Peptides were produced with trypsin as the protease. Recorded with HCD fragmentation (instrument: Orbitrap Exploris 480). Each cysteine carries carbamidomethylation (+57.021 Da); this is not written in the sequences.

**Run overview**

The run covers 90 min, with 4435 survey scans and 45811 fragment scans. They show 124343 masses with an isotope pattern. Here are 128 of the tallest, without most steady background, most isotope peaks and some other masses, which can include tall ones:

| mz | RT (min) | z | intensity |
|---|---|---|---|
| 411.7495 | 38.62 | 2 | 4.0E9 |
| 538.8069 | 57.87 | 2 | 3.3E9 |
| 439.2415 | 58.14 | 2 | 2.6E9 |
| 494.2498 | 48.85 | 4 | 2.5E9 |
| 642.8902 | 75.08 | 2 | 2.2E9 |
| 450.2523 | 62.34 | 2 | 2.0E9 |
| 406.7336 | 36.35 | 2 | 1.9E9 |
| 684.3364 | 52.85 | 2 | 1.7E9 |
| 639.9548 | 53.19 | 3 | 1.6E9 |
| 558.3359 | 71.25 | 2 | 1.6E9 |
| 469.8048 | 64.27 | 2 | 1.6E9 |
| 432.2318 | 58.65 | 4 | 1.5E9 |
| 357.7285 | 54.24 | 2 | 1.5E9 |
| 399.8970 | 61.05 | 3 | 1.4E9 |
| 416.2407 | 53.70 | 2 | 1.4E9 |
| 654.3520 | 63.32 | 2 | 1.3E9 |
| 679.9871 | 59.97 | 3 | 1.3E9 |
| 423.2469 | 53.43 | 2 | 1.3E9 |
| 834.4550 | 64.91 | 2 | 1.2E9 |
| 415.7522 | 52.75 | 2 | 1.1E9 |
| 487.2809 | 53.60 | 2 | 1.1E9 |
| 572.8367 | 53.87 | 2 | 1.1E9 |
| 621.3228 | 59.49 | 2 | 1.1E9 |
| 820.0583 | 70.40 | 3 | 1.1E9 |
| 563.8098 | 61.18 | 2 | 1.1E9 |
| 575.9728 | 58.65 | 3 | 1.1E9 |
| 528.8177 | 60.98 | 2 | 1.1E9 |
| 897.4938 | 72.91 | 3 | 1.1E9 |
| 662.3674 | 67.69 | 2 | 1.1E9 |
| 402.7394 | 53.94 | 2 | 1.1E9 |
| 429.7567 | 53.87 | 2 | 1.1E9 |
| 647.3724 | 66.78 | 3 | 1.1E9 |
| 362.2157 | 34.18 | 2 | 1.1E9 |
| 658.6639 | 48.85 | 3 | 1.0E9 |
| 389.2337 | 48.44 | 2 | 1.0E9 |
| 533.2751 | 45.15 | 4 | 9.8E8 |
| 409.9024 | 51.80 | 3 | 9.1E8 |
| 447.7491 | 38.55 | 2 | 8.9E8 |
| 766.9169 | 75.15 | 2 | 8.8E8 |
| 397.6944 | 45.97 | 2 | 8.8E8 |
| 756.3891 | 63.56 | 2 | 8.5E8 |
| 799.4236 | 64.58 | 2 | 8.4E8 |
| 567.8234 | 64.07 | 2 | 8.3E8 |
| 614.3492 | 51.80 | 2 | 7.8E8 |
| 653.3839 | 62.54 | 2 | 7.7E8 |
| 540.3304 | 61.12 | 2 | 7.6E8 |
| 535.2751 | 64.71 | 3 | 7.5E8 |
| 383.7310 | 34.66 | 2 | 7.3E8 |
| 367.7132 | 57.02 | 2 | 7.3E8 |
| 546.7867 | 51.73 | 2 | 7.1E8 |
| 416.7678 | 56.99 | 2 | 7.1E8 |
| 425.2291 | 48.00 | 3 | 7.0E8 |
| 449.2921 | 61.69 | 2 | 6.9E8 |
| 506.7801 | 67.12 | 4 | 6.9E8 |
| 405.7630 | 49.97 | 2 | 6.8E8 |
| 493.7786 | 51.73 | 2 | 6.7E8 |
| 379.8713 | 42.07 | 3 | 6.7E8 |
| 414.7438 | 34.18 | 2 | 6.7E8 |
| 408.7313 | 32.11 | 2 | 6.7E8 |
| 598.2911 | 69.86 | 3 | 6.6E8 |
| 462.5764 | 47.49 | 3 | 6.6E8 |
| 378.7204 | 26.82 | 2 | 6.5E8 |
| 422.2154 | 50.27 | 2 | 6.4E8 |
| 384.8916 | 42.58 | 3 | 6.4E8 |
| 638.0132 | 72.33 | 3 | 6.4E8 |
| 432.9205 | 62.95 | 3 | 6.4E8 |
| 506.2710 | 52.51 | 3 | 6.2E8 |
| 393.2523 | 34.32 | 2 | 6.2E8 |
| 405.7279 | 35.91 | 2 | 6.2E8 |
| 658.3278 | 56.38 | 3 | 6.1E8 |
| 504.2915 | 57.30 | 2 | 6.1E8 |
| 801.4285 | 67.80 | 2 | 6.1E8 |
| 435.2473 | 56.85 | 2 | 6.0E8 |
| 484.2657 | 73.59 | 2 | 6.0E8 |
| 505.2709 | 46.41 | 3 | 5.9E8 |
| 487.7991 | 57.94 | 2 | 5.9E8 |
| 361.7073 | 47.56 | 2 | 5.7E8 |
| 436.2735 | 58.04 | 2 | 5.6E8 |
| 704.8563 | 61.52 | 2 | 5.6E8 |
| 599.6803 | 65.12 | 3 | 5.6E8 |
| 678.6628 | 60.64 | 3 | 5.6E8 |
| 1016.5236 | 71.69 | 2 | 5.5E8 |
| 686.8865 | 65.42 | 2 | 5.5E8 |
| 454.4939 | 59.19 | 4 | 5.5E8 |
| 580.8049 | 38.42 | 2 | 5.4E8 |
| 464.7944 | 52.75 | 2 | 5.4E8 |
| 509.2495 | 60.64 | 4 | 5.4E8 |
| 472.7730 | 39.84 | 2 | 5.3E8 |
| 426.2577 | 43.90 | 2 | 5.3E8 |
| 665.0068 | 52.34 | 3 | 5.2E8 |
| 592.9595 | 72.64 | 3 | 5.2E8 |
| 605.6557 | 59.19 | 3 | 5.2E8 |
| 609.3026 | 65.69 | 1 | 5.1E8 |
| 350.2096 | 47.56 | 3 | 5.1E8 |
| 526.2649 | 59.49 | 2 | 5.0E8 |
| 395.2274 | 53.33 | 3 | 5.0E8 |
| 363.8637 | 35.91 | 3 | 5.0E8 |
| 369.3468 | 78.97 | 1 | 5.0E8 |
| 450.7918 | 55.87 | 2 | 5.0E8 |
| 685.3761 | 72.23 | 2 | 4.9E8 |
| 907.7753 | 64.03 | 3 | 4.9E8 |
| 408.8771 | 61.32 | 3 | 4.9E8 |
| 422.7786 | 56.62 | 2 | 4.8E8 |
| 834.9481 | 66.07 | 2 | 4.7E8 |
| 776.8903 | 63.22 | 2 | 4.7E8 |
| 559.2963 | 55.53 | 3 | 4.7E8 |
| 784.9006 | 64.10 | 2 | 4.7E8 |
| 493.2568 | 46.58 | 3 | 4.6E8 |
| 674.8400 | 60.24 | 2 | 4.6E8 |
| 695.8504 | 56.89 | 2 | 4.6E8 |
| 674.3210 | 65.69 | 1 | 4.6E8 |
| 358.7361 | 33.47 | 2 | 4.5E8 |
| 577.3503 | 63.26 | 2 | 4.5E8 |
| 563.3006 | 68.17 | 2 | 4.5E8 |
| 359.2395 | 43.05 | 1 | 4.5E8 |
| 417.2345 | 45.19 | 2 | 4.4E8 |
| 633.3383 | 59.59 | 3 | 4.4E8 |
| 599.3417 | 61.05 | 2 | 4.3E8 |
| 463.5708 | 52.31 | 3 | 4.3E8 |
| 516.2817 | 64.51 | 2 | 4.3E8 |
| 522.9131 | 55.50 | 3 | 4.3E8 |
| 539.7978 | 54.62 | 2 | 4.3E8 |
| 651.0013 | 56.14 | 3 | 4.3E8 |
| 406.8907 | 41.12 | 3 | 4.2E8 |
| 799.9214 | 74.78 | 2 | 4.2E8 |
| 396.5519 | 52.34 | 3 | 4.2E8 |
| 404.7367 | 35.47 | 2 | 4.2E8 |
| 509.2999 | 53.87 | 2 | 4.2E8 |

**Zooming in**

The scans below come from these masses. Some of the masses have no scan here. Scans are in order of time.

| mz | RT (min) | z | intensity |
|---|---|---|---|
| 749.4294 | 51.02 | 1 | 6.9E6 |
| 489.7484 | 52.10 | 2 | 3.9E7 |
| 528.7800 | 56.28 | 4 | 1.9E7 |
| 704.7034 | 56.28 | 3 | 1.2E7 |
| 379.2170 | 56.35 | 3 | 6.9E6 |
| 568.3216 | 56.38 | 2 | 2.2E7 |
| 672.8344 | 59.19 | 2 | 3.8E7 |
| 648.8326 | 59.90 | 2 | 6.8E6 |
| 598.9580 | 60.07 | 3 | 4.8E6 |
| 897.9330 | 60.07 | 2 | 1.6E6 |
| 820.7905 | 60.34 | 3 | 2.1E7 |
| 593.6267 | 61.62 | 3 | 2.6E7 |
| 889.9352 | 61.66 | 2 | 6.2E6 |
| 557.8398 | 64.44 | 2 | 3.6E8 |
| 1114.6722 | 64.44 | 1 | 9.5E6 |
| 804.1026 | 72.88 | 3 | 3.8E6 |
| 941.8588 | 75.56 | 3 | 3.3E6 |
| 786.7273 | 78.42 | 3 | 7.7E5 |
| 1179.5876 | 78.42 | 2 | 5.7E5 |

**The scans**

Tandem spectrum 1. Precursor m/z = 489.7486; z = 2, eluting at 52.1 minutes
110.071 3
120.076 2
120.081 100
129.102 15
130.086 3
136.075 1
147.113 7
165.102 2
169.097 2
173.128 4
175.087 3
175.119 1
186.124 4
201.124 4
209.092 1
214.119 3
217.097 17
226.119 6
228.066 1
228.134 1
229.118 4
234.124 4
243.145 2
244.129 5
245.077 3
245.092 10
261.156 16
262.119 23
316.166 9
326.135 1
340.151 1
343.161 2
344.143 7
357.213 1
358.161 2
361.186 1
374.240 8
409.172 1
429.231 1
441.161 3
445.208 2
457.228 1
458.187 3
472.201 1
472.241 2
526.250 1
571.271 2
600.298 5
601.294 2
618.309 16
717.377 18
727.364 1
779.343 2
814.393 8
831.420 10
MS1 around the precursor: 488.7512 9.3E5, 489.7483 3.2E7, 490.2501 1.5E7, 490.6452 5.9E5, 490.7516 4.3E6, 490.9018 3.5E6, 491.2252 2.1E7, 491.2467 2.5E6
ID: FNVEDLNK
Chance of being right: 0.99
Also possible: none in contention
Ions assigned: immonium F 120.081, y1-H2O 129.102, y1-NH3 130.086, y1 147.113, internal NV-CO 186.124, internal VE-CO 201.124, internal NV 214.119, internal LN 228.134, internal VE 229.118, a2 234.124, y2-H2O 243.145, y2-NH3 244.129, internal ED 245.077, b2-NH3 245.092, y2 261.156, b2 262.119, internal VED-H2O 326.135, internal EDL-H2O 340.151, internal NVE 343.161, internal VED 344.143, y3-NH3 357.213, internal EDL 358.161, b3 361.186, y3 374.240, internal VEDL 457.228, internal NVED 458.187, internal EDLN 472.201, y4-NH3 472.241, y5-H2O 600.298, y5 618.309, y6 717.377, y7-NH3 814.393, y7 831.420

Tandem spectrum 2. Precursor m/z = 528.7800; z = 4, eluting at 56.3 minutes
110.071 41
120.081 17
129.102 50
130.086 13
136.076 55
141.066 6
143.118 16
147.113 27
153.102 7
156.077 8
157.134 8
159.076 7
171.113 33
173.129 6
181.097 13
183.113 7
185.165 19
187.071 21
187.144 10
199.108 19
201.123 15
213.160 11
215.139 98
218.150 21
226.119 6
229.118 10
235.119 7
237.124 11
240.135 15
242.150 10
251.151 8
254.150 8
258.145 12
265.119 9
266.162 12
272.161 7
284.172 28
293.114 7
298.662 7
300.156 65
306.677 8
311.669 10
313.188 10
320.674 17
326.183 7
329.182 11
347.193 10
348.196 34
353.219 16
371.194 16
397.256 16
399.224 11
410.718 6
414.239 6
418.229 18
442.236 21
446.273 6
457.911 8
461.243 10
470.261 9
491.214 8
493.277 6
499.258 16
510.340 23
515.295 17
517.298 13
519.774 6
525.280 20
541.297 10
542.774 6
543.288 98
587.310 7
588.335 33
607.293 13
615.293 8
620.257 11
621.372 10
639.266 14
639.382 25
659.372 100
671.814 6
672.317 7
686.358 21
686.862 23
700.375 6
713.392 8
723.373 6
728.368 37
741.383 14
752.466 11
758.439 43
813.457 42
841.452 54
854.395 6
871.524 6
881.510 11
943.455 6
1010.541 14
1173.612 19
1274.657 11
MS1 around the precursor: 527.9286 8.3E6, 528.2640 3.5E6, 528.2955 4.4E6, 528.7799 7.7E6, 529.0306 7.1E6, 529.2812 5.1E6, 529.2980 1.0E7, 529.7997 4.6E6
ID: VRGETPTPTYEELELLHK
Chance of being right: 0.99
Also possible: none in contention
Ions assigned: immonium H 110.071, b2-NH3(2+) 120.081, y1-H2O 129.102, y1-NH3 130.086, immonium Y 136.076, y1 147.113, y2-H2O 266.162, y2 284.172, internal TPT 300.156, b6-H2O(2+) 311.669, b6(2+) 320.674, b7(2+) 371.194, y3 397.256, b8-H2O(2+) 410.718, b4 442.236, y11(3+) 457.911, b9-H2O(2+) 461.243, internal PTYE 491.214, internal ELLH 493.277, y4 510.340, a5 515.295, b5-H2O 525.280, b10-H2O(2+) 542.774, b5 543.288, y9(2+) 587.310, b11-H2O(2+) 607.293, internal PTYEE 620.257, y5-H2O 621.372, y5 639.382, b12-H2O(2+) 671.814, b12-NH3(2+) 672.317, y11(2+) 686.358, y11(2+) iso1 686.862, a7 713.392, b7-H2O 723.373, b7 741.383, y6 752.466, y7 881.510, y8 1010.541, y9 1173.612, y10 1274.657

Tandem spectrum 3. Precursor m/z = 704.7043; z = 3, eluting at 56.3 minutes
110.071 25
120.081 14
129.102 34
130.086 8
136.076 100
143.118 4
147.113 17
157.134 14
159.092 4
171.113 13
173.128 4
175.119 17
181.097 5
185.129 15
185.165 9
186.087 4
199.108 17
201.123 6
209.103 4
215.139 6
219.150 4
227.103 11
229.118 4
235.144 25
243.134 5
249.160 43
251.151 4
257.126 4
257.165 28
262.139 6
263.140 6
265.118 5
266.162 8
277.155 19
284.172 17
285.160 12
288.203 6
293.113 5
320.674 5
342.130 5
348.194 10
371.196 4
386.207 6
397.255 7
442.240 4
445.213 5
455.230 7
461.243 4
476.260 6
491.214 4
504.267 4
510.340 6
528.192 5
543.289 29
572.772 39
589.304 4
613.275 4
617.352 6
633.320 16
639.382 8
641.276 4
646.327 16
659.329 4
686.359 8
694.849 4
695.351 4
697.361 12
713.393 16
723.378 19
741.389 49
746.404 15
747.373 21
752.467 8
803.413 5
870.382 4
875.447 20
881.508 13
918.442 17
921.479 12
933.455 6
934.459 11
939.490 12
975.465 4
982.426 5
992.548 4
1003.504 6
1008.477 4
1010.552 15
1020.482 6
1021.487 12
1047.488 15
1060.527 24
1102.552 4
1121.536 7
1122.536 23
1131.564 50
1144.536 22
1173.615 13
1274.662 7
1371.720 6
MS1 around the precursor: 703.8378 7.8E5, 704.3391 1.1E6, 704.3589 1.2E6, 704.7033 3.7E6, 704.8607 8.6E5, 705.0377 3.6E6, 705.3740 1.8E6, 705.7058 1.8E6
Same neutral mass as scan 2, in a different charge state and at about the same time. The peaks in common include scan 2's y4, y5, y6, y7, y8, y9, y10 and y11(2+).
ID: VRGETPTPTYEELELLHK
Chance of being right: 0.99
Also possible: none in contention
Ions assigned: immonium H 110.071, b2-NH3(2+) 120.081, y1-H2O 129.102, y1-NH3 130.086, immonium Y 136.076, y1 147.113, b5-H2O(2+) 263.140, y2-H2O 266.162, y2 284.172, b6(2+) 320.674, b7(2+) 371.196, y3 397.255, b4 442.240, b9-H2O(2+) 461.243, internal PTYE 491.214, y4 510.340, b5 543.289, y5 639.382, y11(2+) 686.359, a7 713.393, b7-H2O 723.378, b7 741.389, y6 752.467, y7 881.508, b9-H2O 921.479, b9 939.490, y8-H2O 992.548, y8 1010.552, b10 1102.552, y9 1173.615, y10 1274.662, y11 1371.720

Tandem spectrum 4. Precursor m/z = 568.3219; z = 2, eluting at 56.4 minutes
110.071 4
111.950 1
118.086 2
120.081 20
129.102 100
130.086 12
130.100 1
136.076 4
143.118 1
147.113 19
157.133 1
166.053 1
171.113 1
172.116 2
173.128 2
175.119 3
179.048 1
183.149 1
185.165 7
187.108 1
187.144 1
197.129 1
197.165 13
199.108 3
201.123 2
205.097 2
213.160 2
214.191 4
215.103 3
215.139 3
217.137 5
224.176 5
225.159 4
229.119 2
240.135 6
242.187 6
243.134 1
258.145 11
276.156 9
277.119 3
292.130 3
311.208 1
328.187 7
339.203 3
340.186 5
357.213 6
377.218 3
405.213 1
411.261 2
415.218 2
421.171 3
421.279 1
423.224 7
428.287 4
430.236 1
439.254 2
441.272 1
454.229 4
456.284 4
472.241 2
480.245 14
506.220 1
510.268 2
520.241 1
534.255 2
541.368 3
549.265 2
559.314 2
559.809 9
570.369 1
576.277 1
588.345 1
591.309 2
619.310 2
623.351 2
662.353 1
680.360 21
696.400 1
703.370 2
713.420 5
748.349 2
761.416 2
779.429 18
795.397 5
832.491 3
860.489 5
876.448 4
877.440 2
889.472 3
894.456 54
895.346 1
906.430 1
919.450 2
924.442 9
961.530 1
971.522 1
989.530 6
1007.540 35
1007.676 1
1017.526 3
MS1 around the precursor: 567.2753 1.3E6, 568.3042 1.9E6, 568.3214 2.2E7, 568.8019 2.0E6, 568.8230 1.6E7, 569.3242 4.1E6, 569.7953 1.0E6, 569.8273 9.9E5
ID: KLDVLSGFEK
Chance of being right: 0.99
Also possible: none in contention
Ions assigned: immonium F 120.081, y1-H2O 129.102, y1-NH3 130.086, y1 147.113, internal LS-CO 173.128, internal VL-CO 185.165, internal DV-CO 187.108, internal LS 201.123, internal GF 205.097, internal VL 213.160, a2 214.191, internal DV 215.103, b2-H2O 224.176, b2-NH3 225.159, internal LD 229.119, b2 242.187, y2-H2O 258.145, y2 276.156, internal FE 277.119, internal SGF 292.130, internal LDV 328.187, b3-H2O 339.203, b3-NH3 340.186, b3 357.213, y3-H2O 405.213, internal DVLS 415.218, internal SGFE 421.171, y3 423.224, a4 428.287, b4-NH3 439.254, internal LDVL 441.272, b4 456.284, y4 480.245, y5-H2O 549.265, parent-H2O(2+) 559.314, parent-NH3(2+) 559.809, y6-H2O 662.353, y6 680.360, b7-NH3 696.400, b7 713.420, y7-H2O 761.416, y7 779.429, a8 832.491, b8 860.489, y8-H2O 876.448, y8 894.456, a9 961.530, b9-H2O 971.522, b9 989.530, y9 1007.540

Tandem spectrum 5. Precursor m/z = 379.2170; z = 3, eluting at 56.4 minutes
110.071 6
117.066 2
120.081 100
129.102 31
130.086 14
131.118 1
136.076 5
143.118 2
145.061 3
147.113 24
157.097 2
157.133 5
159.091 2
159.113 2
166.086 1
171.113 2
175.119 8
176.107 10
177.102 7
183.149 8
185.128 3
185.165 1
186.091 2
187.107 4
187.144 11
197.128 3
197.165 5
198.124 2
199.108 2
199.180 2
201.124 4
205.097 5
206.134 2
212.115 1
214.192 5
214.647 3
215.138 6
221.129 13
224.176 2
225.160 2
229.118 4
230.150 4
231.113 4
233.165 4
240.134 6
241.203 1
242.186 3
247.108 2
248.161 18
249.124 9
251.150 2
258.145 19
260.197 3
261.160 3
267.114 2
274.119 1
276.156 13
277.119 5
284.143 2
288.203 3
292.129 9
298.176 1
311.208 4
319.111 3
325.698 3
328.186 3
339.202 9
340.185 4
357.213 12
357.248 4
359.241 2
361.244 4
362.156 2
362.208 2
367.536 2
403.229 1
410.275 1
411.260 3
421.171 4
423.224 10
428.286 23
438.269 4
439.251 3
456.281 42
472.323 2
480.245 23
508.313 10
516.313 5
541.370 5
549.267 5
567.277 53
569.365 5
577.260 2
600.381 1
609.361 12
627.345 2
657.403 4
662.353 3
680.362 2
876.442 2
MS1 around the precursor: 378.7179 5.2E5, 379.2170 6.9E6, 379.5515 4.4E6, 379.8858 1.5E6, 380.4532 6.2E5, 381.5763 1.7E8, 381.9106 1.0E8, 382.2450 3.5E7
Same neutral mass as scan 4, at another charge and at about the same time. The peaks in common include that scan's b2, b3, b4, y1, y2, y3, y4 and y6.
ID: KLDVLSGFEK
Chance of being right: 0.99
Also possible: none in contention
Ions assigned: internal SG-CO 117.066, immonium F 120.081, y1-H2O 129.102, y1-NH3 130.086, internal SG 145.061, y1 147.113, internal GF-CO 177.102, internal LS 201.124, internal GF 205.097, y3(2+) 212.115, a2 214.192, b2-H2O 224.176, b2-NH3 225.160, internal LD 229.118, b2 242.186, internal FE-CO 249.124, y2-H2O 258.145, internal SGF-H2O 274.119, y2 276.156, internal FE 277.119, y5(2+) 284.143, internal SGF 292.129, internal LDV 328.186, b3-H2O 339.202, b3-NH3 340.185, b3 357.213, internal SGFE 421.171, y3 423.224, a4 428.286, b4-H2O 438.269, b4-NH3 439.251, b4 456.281, y4 480.245, a5 541.370, y5-H2O 549.267, y5 567.277, b5 569.365, y6-H2O 662.353, y6 680.362, y8-H2O 876.442

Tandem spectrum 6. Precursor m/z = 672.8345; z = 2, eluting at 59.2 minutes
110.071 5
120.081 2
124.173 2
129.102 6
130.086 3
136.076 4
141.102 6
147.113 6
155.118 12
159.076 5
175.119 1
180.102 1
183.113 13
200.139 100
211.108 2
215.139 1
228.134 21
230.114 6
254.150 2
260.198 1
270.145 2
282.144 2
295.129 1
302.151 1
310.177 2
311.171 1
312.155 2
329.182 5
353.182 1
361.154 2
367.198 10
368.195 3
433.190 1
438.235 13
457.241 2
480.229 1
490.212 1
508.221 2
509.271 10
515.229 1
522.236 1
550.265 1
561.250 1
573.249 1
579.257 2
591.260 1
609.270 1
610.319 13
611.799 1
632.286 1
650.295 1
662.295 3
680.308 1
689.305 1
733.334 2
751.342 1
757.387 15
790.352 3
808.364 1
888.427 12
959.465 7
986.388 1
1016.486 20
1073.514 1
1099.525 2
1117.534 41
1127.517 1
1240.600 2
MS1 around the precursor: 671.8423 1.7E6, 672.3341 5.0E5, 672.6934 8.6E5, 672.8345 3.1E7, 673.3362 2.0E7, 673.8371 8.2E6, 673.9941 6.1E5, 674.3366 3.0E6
ID: NITGAMFTAAGYK
Chance of being right: 0.99
Also possible: none in contention
Ions assigned: immonium F 120.081, y1-H2O 129.102, y1-NH3 130.086, immonium Y 136.076, y1 147.113, internal TG 159.076, a2 200.139, b2-NH3 211.108, internal IT 215.139, b2 228.134, internal TGA 230.114, y2 310.177, b3-H2O 311.171, b3-NH3 312.155, b3 329.182, internal TGAM 361.154, y3 367.198, b4-H2O 368.195, y4 438.235, b5 457.241, y5 509.271, y11-H2O(2+) 550.265, y6 610.319, y7 757.387, y8 888.427, y9 959.465, y10 1016.486, y11-H2O 1099.525, y11 1117.534

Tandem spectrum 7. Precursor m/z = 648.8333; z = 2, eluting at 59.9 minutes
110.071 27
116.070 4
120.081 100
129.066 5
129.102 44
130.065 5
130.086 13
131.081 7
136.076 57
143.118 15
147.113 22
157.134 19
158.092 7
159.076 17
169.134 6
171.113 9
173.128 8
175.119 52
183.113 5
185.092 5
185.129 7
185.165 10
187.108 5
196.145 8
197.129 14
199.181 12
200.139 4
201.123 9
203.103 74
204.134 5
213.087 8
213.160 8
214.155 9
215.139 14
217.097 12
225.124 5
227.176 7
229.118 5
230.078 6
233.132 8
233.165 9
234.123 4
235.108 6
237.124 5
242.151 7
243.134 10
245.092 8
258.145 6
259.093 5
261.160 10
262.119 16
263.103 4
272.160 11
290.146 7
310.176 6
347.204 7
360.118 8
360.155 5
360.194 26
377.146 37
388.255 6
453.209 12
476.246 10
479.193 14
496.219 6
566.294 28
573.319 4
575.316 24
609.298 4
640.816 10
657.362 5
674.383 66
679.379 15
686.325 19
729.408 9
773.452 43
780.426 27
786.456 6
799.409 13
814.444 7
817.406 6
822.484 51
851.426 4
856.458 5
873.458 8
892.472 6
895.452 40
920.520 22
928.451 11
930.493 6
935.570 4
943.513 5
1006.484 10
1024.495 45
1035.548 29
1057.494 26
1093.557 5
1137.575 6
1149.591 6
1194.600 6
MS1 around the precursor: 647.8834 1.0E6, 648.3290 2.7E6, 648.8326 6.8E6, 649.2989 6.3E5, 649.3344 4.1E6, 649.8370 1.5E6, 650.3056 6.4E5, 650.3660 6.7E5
ID: FNDFVVVETAR
Chance of being right: 0.99
Also possible: none in contention
Ions assigned: immonium F 120.081, y1-NH3 158.092, y1 175.119, a2 234.123, b2-NH3 245.092, b2 262.119, y3 347.204, b3-NH3 360.118, b3 377.146, y4 476.246, y10-H2O(2+) 566.294, y5 575.316, y6-NH3 657.362, y6 674.383, y7 773.452, y8 920.520, y9 1035.548, y10 1149.591

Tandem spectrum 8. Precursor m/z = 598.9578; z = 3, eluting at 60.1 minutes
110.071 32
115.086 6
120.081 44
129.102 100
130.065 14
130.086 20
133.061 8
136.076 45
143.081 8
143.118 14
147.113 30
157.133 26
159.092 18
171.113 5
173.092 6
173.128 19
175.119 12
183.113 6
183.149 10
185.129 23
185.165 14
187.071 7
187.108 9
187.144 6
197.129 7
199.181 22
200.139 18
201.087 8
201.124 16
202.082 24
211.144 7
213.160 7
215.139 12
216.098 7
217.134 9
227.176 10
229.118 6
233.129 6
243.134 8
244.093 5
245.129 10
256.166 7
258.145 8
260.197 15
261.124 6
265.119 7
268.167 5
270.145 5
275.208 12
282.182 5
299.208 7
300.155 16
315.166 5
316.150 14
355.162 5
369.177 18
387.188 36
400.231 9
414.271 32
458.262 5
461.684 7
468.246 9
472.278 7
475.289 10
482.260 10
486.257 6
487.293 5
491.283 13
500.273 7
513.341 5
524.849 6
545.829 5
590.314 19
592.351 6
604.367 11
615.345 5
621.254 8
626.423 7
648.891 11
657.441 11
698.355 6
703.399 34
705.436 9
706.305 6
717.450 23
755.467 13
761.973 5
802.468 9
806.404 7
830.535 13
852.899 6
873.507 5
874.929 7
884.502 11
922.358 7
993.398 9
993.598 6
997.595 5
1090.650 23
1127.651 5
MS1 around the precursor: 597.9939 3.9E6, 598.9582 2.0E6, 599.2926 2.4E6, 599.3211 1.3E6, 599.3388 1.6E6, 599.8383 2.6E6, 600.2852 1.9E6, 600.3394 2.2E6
ID: M(ox)KETDWDAVLDTNLK
Chance of being right: 0.99
Also possible: none in contention
Ions assigned: y1-H2O 129.102, y1-NH3 130.086, y1 147.113, immonium W 159.092, y2 260.197, y4-NH3 458.262, b7(2+) 461.684, y4 475.289, y9-NH3(2+) 486.257, y5 590.314, b5 621.254, y6 703.399, y7 802.468, y8 873.507, b7 922.358, b8 993.398

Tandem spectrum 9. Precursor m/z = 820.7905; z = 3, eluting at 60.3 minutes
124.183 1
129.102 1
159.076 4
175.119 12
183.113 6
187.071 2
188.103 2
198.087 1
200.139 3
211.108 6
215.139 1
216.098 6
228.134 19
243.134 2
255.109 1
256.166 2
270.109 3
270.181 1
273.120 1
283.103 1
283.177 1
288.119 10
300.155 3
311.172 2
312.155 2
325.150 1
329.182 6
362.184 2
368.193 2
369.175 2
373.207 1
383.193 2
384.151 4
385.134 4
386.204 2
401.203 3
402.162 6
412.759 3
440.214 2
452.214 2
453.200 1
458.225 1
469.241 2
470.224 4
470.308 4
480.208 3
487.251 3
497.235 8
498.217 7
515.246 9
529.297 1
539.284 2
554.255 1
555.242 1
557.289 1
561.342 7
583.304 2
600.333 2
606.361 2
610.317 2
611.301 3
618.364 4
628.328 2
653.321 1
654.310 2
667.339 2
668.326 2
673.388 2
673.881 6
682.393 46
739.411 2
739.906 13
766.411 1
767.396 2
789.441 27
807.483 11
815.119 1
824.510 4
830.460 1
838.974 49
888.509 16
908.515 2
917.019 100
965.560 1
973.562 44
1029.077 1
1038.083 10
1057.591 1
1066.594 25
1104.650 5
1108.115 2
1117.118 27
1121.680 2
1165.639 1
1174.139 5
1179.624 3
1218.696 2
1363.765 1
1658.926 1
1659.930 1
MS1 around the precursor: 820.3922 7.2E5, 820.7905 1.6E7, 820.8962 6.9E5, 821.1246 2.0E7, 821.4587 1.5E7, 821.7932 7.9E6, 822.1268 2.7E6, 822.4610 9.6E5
ID: LNTGEIGVVVDQNPSIPTRPVVR
Chance of being right: 0.99
Also possible: none in contention
Ions assigned: internal TG 159.076, y1 175.119, internal GE 187.071, internal NT-CO 188.103, internal NT-H2O 198.087, a2 200.139, b2-NH3 211.108, internal EI-CO 215.139, internal NT 216.098, b2 228.134, internal EI 243.134, internal NTG-H2O 255.109, internal GVV 256.166, internal TGE-H2O 270.109, internal IGV 270.181, internal NTG 273.120, internal TGE 288.119, internal GEI 300.155, b3-H2O 311.172, b3-NH3 312.155, b3 329.182, b4-H2O 368.193, b4-NH3 369.175, b4 386.204, internal TGEI 401.203, internal NTGE 402.162, y7(2+) 412.759, y4 470.308, a5 487.251, b5-H2O 497.235, b5-NH3 498.217, b5 515.246, y10(2+) 561.342, a6 600.333, b6-H2O 610.317, b6-NH3 611.301, y11(2+) 618.364, b6 628.328, b7-H2O 667.339, b7-NH3 668.326, y12-H2O(2+) 673.388, y12-NH3(2+) 673.881, y12(2+) 682.393, y13(2+) 739.906, b8-H2O 766.411, b8-NH3 767.396, y14(2+) 789.441, y7-NH3 807.483, parent-NH3(3+) 815.119, y7 824.510, y15-NH3(2+) 830.460, y15(2+) 838.974, y16(2+) 888.509, y17-NH3(2+) 908.515, y17(2+) 917.019, y18(2+) 973.562, y19-H2O(2+) 1029.077, y19(2+) 1038.083, y20-H2O(2+) 1057.591, y20(2+) 1066.594, y10-NH3 1104.650, y21-H2O(2+) 1108.115, y21(2+) 1117.118, y10 1121.680, y22(2+) 1174.139, y11-NH3 1218.696, y15-H2O 1658.926, y15-NH3 1659.930

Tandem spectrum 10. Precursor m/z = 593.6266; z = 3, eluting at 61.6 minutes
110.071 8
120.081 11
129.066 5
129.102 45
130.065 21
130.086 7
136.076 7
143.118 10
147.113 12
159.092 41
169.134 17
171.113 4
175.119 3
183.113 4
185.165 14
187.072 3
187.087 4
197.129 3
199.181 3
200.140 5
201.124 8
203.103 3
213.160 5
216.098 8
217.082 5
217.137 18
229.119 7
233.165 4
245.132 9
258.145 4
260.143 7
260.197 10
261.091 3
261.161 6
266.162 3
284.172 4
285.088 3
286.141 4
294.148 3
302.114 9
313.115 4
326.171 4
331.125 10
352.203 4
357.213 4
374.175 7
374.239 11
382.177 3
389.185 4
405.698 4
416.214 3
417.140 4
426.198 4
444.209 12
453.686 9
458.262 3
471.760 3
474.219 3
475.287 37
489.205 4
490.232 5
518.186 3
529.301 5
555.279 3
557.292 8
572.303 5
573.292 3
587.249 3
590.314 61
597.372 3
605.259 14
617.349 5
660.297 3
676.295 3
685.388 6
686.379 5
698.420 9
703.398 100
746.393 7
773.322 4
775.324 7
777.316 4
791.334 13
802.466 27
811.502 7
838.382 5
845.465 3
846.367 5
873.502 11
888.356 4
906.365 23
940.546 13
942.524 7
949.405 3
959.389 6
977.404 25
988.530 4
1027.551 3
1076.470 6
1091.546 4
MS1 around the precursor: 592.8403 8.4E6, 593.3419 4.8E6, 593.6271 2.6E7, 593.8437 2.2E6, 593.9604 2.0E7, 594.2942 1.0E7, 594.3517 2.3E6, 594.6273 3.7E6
Against scan 8, the neutral mass is about 15.99 Da lighter. Recurring here: scan 8's y1, y2, y4, y5, y6, y7 and y8. Moved by the same mass, divided by the ion's charge: that scan's b5 to 605.259, b7 to 906.365, b7(2+) to 453.686, b8 to 977.404.
ID: MKETDWDAVLDTNLK
Chance of being right: 0.99
Also possible: none in contention
Ions assigned: y1-H2O 129.102, y1-NH3 130.086, internal AV-CO 143.118, y1 147.113, immonium W 159.092, internal AV 171.113, internal VL-CO 185.165, internal DA 187.072, internal LD-CO 201.124, internal VL 213.160, internal TN 216.098, internal TD 217.082, internal LD 229.119, internal KE 258.145, b2 260.143, y2 260.197, internal DAV 286.141, internal DW 302.114, internal DTN-H2O 313.115, internal DTN 331.125, y6(2+) 352.203, y3-NH3 357.213, y3 374.239, b3 389.185, internal DWD 417.140, internal LDTN 444.209, b7(2+) 453.686, y4-NH3 458.262, internal KETD 474.219, y4 475.287, b8(2+) 489.205, b4 490.232, internal TDWD 518.186, y5-H2O 572.303, y5-NH3 573.292, b5-H2O 587.249, y5 590.314, b5 605.259, y6-H2O 685.388, y6 703.398, b6-H2O 773.322, b6 791.334, y7 802.466, y8 873.502, b7-H2O 888.356, b7 906.365, a8 949.405, b8-H2O 959.389, b8 977.404, y9 988.530, b9 1076.470
Further peaks fit a co-eluting peptide: LMEITSLLHK/2 at m/z 592.84, with b2 245.132, y2 284.172, b3 374.175, y5 597.372, y6 698.420, y7 811.502, y8 940.546

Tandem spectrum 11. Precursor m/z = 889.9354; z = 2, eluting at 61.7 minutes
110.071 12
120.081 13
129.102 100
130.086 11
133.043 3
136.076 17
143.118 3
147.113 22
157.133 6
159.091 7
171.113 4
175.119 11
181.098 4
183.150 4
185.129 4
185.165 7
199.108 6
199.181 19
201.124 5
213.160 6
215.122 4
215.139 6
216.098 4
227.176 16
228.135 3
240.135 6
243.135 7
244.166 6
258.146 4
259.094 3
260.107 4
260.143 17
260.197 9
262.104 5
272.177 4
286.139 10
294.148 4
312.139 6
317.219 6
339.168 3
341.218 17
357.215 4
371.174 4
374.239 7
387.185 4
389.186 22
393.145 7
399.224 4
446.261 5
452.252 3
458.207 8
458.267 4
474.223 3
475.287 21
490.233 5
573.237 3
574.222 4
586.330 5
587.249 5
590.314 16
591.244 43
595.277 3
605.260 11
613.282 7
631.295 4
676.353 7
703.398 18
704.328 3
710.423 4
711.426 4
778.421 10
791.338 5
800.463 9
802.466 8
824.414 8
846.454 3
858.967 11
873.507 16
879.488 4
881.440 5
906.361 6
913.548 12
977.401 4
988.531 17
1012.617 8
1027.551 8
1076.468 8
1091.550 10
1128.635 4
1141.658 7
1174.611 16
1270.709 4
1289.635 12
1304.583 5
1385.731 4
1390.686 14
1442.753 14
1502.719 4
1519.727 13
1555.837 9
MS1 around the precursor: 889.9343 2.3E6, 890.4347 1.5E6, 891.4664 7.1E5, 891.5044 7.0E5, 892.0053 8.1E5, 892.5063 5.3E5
The same neutral mass as scan 10, in a different charge state and at about the same time. Recurring here: scan 10's y2, y3, y4, y5, y6, y7, y8 and y9.
ID: MKETDWDAVLDTNLK
Chance of being right: 0.99
Also possible: none in contention
Ions assigned: y1-H2O 129.102, y1-NH3 130.086, y1 147.113, immonium W 159.091, b2 260.143, y2 260.197, internal DAV 286.139, y3-NH3 357.215, b3-H2O 371.174, y3 374.239, b3 389.186, internal DAVL 399.224, y4 475.287, b4 490.233, b5-H2O 587.249, y5 590.314, b10(2+) 595.277, b5 605.260, y6 703.398, b6 791.338, y7 802.466, y14(2+) 824.414, y8 873.507, b7 906.361, b8 977.401, y9 988.531, b9 1076.468, y10 1174.611, y11 1289.635, b11 1304.583, y12 1390.686, y13 1519.727

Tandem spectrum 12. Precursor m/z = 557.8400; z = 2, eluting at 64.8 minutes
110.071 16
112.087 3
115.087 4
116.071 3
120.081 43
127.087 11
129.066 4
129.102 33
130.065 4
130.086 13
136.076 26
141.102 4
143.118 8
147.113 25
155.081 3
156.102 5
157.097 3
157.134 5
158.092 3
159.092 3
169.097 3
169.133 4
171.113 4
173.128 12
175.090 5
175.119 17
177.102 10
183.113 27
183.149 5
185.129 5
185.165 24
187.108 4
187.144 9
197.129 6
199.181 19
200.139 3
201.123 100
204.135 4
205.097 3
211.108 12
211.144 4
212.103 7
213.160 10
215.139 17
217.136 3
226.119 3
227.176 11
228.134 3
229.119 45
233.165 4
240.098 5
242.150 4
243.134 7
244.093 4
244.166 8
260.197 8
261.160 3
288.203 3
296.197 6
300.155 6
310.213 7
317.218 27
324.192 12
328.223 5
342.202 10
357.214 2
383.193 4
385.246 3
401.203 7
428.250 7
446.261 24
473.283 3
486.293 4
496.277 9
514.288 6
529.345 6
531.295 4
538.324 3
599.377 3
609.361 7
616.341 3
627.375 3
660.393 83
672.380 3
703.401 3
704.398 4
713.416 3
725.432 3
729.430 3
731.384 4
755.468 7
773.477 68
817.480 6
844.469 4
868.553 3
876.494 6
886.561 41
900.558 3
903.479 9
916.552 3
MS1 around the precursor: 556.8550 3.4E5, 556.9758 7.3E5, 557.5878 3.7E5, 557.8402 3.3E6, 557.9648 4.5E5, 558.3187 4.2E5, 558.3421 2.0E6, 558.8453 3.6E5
ID: EVILTIEGLK
Chance of being right: 0.99
Also possible: none in contention
Ions assigned: y1-H2O 129.102, y1-NH3 130.086, internal GL-CO 143.118, y1 147.113, internal GL 171.113, internal VI-CO 185.165, internal LT-CO 187.144, internal LT-H2O 197.129, internal IL-CO 199.181, a2 201.123, b2-H2O 211.108, internal VI 213.160, internal LT 215.139, internal IL 227.176, b2 229.119, internal IE 243.134, y2 260.197, internal IEG 300.155, internal ILT-H2O 310.213, y3 317.218, b3-H2O 324.192, internal ILT 328.223, b3 342.202, internal TIEG 401.203, y4-H2O 428.250, y4 446.261, b5-H2O 538.324, y6 660.393, y7-H2O 755.468, y7 773.477, y8-H2O 868.553, y8 886.561

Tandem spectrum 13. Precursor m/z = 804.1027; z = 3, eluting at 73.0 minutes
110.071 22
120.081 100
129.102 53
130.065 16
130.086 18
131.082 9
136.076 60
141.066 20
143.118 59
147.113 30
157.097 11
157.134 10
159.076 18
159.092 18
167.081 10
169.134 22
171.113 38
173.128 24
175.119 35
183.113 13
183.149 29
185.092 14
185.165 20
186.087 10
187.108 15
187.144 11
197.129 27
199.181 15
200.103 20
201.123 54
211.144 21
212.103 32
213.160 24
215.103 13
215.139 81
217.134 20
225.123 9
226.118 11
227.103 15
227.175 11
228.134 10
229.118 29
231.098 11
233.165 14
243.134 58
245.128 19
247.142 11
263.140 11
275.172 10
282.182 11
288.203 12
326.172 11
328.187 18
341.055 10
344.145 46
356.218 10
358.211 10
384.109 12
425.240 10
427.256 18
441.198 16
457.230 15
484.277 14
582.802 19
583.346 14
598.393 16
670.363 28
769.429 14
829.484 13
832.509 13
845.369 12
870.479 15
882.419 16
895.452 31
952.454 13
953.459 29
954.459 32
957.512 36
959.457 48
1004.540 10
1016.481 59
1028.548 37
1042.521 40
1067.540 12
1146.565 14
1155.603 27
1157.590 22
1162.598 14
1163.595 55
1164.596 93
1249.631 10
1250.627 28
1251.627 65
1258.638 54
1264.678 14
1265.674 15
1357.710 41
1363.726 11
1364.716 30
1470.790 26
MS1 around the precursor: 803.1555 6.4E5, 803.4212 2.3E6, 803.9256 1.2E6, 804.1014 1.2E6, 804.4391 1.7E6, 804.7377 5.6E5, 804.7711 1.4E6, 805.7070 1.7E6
ID: GTAQGVDVLVIVTEASTVSAHTVR
Chance of being right: 0.90
Also possible: none in contention
Ions assigned: immonium H 110.071, a2 131.082, b2-H2O 141.066, b2 159.076, y1 175.119, b3-H2O 212.103, y3-NH3 358.211, y6 670.363, y7 769.429, y8 870.479, y9 957.512, y10 1028.548, y11 1157.590, y12 1258.638, y13 1357.710, y14 1470.790

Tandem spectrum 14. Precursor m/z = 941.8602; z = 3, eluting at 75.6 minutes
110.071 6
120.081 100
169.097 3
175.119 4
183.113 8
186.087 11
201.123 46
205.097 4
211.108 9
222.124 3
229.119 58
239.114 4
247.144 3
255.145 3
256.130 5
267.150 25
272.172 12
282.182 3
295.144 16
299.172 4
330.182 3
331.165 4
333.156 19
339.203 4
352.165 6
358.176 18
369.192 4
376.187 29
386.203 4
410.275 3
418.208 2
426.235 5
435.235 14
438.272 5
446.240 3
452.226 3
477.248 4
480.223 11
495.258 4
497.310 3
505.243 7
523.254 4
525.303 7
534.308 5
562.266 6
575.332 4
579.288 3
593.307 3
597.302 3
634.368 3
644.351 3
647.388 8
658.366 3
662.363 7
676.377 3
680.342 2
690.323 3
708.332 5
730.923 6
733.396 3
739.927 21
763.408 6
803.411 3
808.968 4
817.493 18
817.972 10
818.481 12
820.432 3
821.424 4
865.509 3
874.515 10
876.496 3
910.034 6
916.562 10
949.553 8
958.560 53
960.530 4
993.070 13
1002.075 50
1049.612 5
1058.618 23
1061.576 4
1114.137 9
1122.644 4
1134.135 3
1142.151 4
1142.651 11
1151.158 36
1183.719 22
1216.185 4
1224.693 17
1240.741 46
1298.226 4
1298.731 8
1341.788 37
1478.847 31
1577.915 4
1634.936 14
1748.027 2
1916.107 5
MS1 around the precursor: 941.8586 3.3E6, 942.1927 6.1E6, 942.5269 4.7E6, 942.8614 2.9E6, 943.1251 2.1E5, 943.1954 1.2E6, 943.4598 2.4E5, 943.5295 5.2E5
ID: EVFFGQISPALGVHTGPGLVGLLVYPR
Chance of being right: 0.99
Also possible: none in contention
Ions assigned: immonium H 110.071, immonium F 120.081, internal PA 169.097, y1 175.119, internal GQ 186.087, a2 201.123, internal FG 205.097, b2-H2O 211.108, b2 229.119, internal HT 239.114, internal VF 247.144, y2-NH3 255.145, internal SPA 256.130, internal FF-CO 267.150, y2 272.172, internal PAL 282.182, internal FF 295.144, internal GQI 299.172, internal FGQ 333.156, internal PALG 339.203, internal FFG 352.165, b3-H2O 358.176, b3 376.187, internal GQIS 386.203, y3-NH3 418.208, internal QISP 426.235, y3 435.235, internal PALGV 438.272, internal FGQI 446.240, internal FFGQ 480.223, a4 495.258, b4-H2O 505.243, b4 523.254, y4 534.308, b5-H2O 562.266, internal PALGVH 575.332, y5 647.388, a6 680.342, b6-H2O 690.323, b6 708.332, y14-H2O(2+) 730.923, y14(2+) 739.927, b7-H2O 803.411, y16-H2O(2+) 808.968, y7 817.493, y16(2+) 817.972, y16(2+) iso1 818.481, b7 821.424, y17-H2O(2+) 865.509, y17(2+) 874.515, y18(2+) 910.034, y8 916.562, y19-H2O(2+) 949.553, y19(2+) 958.560, y20-H2O(2+) 993.070, y20(2+) 1002.075, y21-H2O(2+) 1049.612, y21(2+) 1058.618, y22-NH3(2+) 1114.137, y22(2+) 1122.644, y23-H2O(2+) 1142.151, y23-NH3(2+) 1142.651, y23(2+) 1151.158, y11 1183.719, y24-NH3(2+) 1216.185, y24(2+) 1224.693, y12 1240.741, y25(2+) 1298.226, y25(2+) iso1 1298.731, y13 1341.788, y14 1478.847, y15 1577.915, y16 1634.936, y17 1748.027, y19 1916.107

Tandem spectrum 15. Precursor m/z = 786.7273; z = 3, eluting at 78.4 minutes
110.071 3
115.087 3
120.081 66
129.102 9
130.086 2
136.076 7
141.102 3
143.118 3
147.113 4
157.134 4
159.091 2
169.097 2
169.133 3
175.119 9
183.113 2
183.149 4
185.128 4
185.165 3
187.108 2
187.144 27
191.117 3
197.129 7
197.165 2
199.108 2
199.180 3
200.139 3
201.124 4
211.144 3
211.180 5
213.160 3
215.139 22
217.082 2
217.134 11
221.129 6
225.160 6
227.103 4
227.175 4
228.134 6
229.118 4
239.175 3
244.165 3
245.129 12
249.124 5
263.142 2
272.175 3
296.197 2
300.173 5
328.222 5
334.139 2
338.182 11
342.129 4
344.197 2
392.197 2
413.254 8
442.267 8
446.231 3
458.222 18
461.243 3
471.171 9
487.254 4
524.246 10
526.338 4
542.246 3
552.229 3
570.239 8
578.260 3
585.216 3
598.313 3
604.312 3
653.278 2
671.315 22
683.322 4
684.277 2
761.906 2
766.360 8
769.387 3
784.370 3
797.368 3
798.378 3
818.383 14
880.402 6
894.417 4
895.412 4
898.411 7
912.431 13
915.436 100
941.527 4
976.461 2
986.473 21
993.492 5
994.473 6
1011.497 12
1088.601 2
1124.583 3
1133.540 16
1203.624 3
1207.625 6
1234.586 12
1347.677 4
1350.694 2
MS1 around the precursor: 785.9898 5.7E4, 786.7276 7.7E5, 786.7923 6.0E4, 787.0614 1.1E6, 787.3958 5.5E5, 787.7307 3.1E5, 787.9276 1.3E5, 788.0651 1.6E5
ID: TLLNPEDEVLTFAPFFGEYR
Chance of being right: 0.99
Also possible: none in contention
Ions assigned: immonium F 120.081, immonium Y 136.076, internal AP-CO 141.102, internal AP 169.097, y1 175.119, internal VL-CO 185.165, a2 187.144, b2-H2O 197.129, internal PE-CO 199.108, internal LL-CO 199.180, internal LN-CO 200.139, internal EV-CO 201.124, internal VL 213.160, b2 215.139, internal PF-CO 217.134, internal TF-CO 221.129, internal PE 227.103, internal LL 227.175, internal LN 228.134, internal EV 229.118, internal PF 245.129, internal TF 249.124, b3 328.222, internal FGE 334.139, y2 338.182, internal PED 342.129, internal PFF 392.197, b4 442.267, y7(2+) 458.222, internal PEDE 471.171, y4 524.246, internal PEDEV 570.239, internal PFFGE 578.260, y5 671.315, internal PEDEVL 683.322, b7-NH3 766.360, y6 818.383, b8-H2O 894.417, b8-NH3 895.412, y7-NH3 898.411, b8 912.431, y7 915.436, y8 986.473, b9-H2O 993.492, b9-NH3 994.473, b9 1011.497, b10 1124.583, y9 1133.540, b11-H2O 1207.625, y10 1234.586, y11 1347.677

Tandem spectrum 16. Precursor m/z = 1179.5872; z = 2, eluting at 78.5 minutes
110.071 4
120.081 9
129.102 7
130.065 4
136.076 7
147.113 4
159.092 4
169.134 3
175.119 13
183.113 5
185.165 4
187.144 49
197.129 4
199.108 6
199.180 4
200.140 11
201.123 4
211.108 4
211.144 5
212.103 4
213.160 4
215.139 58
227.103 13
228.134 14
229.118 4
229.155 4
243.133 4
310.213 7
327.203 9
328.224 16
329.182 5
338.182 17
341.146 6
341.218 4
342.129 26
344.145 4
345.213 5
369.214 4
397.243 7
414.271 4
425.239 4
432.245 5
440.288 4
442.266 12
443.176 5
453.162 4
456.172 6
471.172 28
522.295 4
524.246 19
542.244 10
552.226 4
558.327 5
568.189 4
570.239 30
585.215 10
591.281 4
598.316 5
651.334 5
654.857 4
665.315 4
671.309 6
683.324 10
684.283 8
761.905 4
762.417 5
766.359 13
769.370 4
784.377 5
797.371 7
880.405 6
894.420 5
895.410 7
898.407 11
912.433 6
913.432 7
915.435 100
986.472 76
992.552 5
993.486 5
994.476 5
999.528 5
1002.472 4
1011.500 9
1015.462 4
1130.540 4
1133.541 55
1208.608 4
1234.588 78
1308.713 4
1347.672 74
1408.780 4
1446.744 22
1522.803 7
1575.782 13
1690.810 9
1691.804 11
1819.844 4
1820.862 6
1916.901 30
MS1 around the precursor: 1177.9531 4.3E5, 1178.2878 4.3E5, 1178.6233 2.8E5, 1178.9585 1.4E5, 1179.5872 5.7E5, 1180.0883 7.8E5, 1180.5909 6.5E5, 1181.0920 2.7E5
The same neutral mass as scan 15, in a different charge state and at about the same time. The peaks in common include that scan's y2, y4, y5, y7, y8, y9, y10 and y11.
ID: TLLNPEDEVLTFAPFFGEYR
Chance of being right: 0.99
Also possible: none in contention
Ions assigned: immonium F 120.081, immonium Y 136.076, y1 175.119, internal VL-CO 185.165, a2 187.144, b2-H2O 197.129, internal PE-CO 199.108, internal LN-CO 200.140, internal EV-CO 201.123, internal EV-H2O 211.108, internal NP 212.103, internal VL 213.160, b2 215.139, internal PE 227.103, internal LN 228.134, internal EV 229.118, b3-H2O 310.213, b3 328.224, y2 338.182, internal NPE 341.146, internal LLN 341.218, internal PED 342.129, internal DEV 344.145, a4 414.271, b4-NH3 425.239, b4 442.266, internal NPED 456.172, internal PEDE 471.172, b5-NH3 522.295, y4 524.246, internal PEDEV 570.239, b6-NH3 651.334, y5 671.309, internal PEDEVL 683.324, b7-NH3 766.359, b8-H2O 894.420, b8-NH3 895.410, y7-NH3 898.407, b8 912.433, y7 915.435, y8 986.472, b9-H2O 993.486, b9-NH3 994.476, b9 1011.500, y9 1133.541, b11-NH3 1208.608, y10 1234.588, y11 1347.672, y12 1446.744, y13 1575.782, y14 1690.810, y14 iso1 1691.804, y15 1819.844, y15 iso1 1820.862, y16 1916.901

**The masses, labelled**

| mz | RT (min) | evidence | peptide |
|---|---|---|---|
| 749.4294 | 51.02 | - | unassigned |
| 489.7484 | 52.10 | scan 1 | FNVEDLNK |
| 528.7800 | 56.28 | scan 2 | VRGETPTPTYEELELLHK |
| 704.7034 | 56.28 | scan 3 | VRGETPTPTYEELELLHK |
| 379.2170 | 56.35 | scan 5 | KLDVLSGFEK |
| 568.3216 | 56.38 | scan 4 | KLDVLSGFEK |
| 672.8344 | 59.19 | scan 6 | NITGAMFTAAGYK |
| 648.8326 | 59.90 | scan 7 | FNDFVVVETAR |
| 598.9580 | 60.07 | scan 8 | M(ox)KETDWDAVLDTNLK |
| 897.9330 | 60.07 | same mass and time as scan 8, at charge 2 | M(ox)KETDWDAVLDTNLK |
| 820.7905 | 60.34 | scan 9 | LNTGEIGVVVDQNPSIPTRPVVR |
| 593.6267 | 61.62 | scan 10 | MKETDWDAVLDTNLK |
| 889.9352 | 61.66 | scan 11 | MKETDWDAVLDTNLK |
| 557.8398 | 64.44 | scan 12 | EVILTIEGLK |
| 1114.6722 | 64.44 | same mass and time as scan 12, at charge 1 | EVILTIEGLK |
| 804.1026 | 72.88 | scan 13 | GTAQGVDVLVIVTEASTVSAHTVR |
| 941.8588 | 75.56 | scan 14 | EVFFGQISPALGVHTGPGLVGLLVYPR |
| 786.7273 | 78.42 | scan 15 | TLLNPEDEVLTFAPFFGEYR |
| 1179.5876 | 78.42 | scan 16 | TLLNPEDEVLTFAPFFGEYR |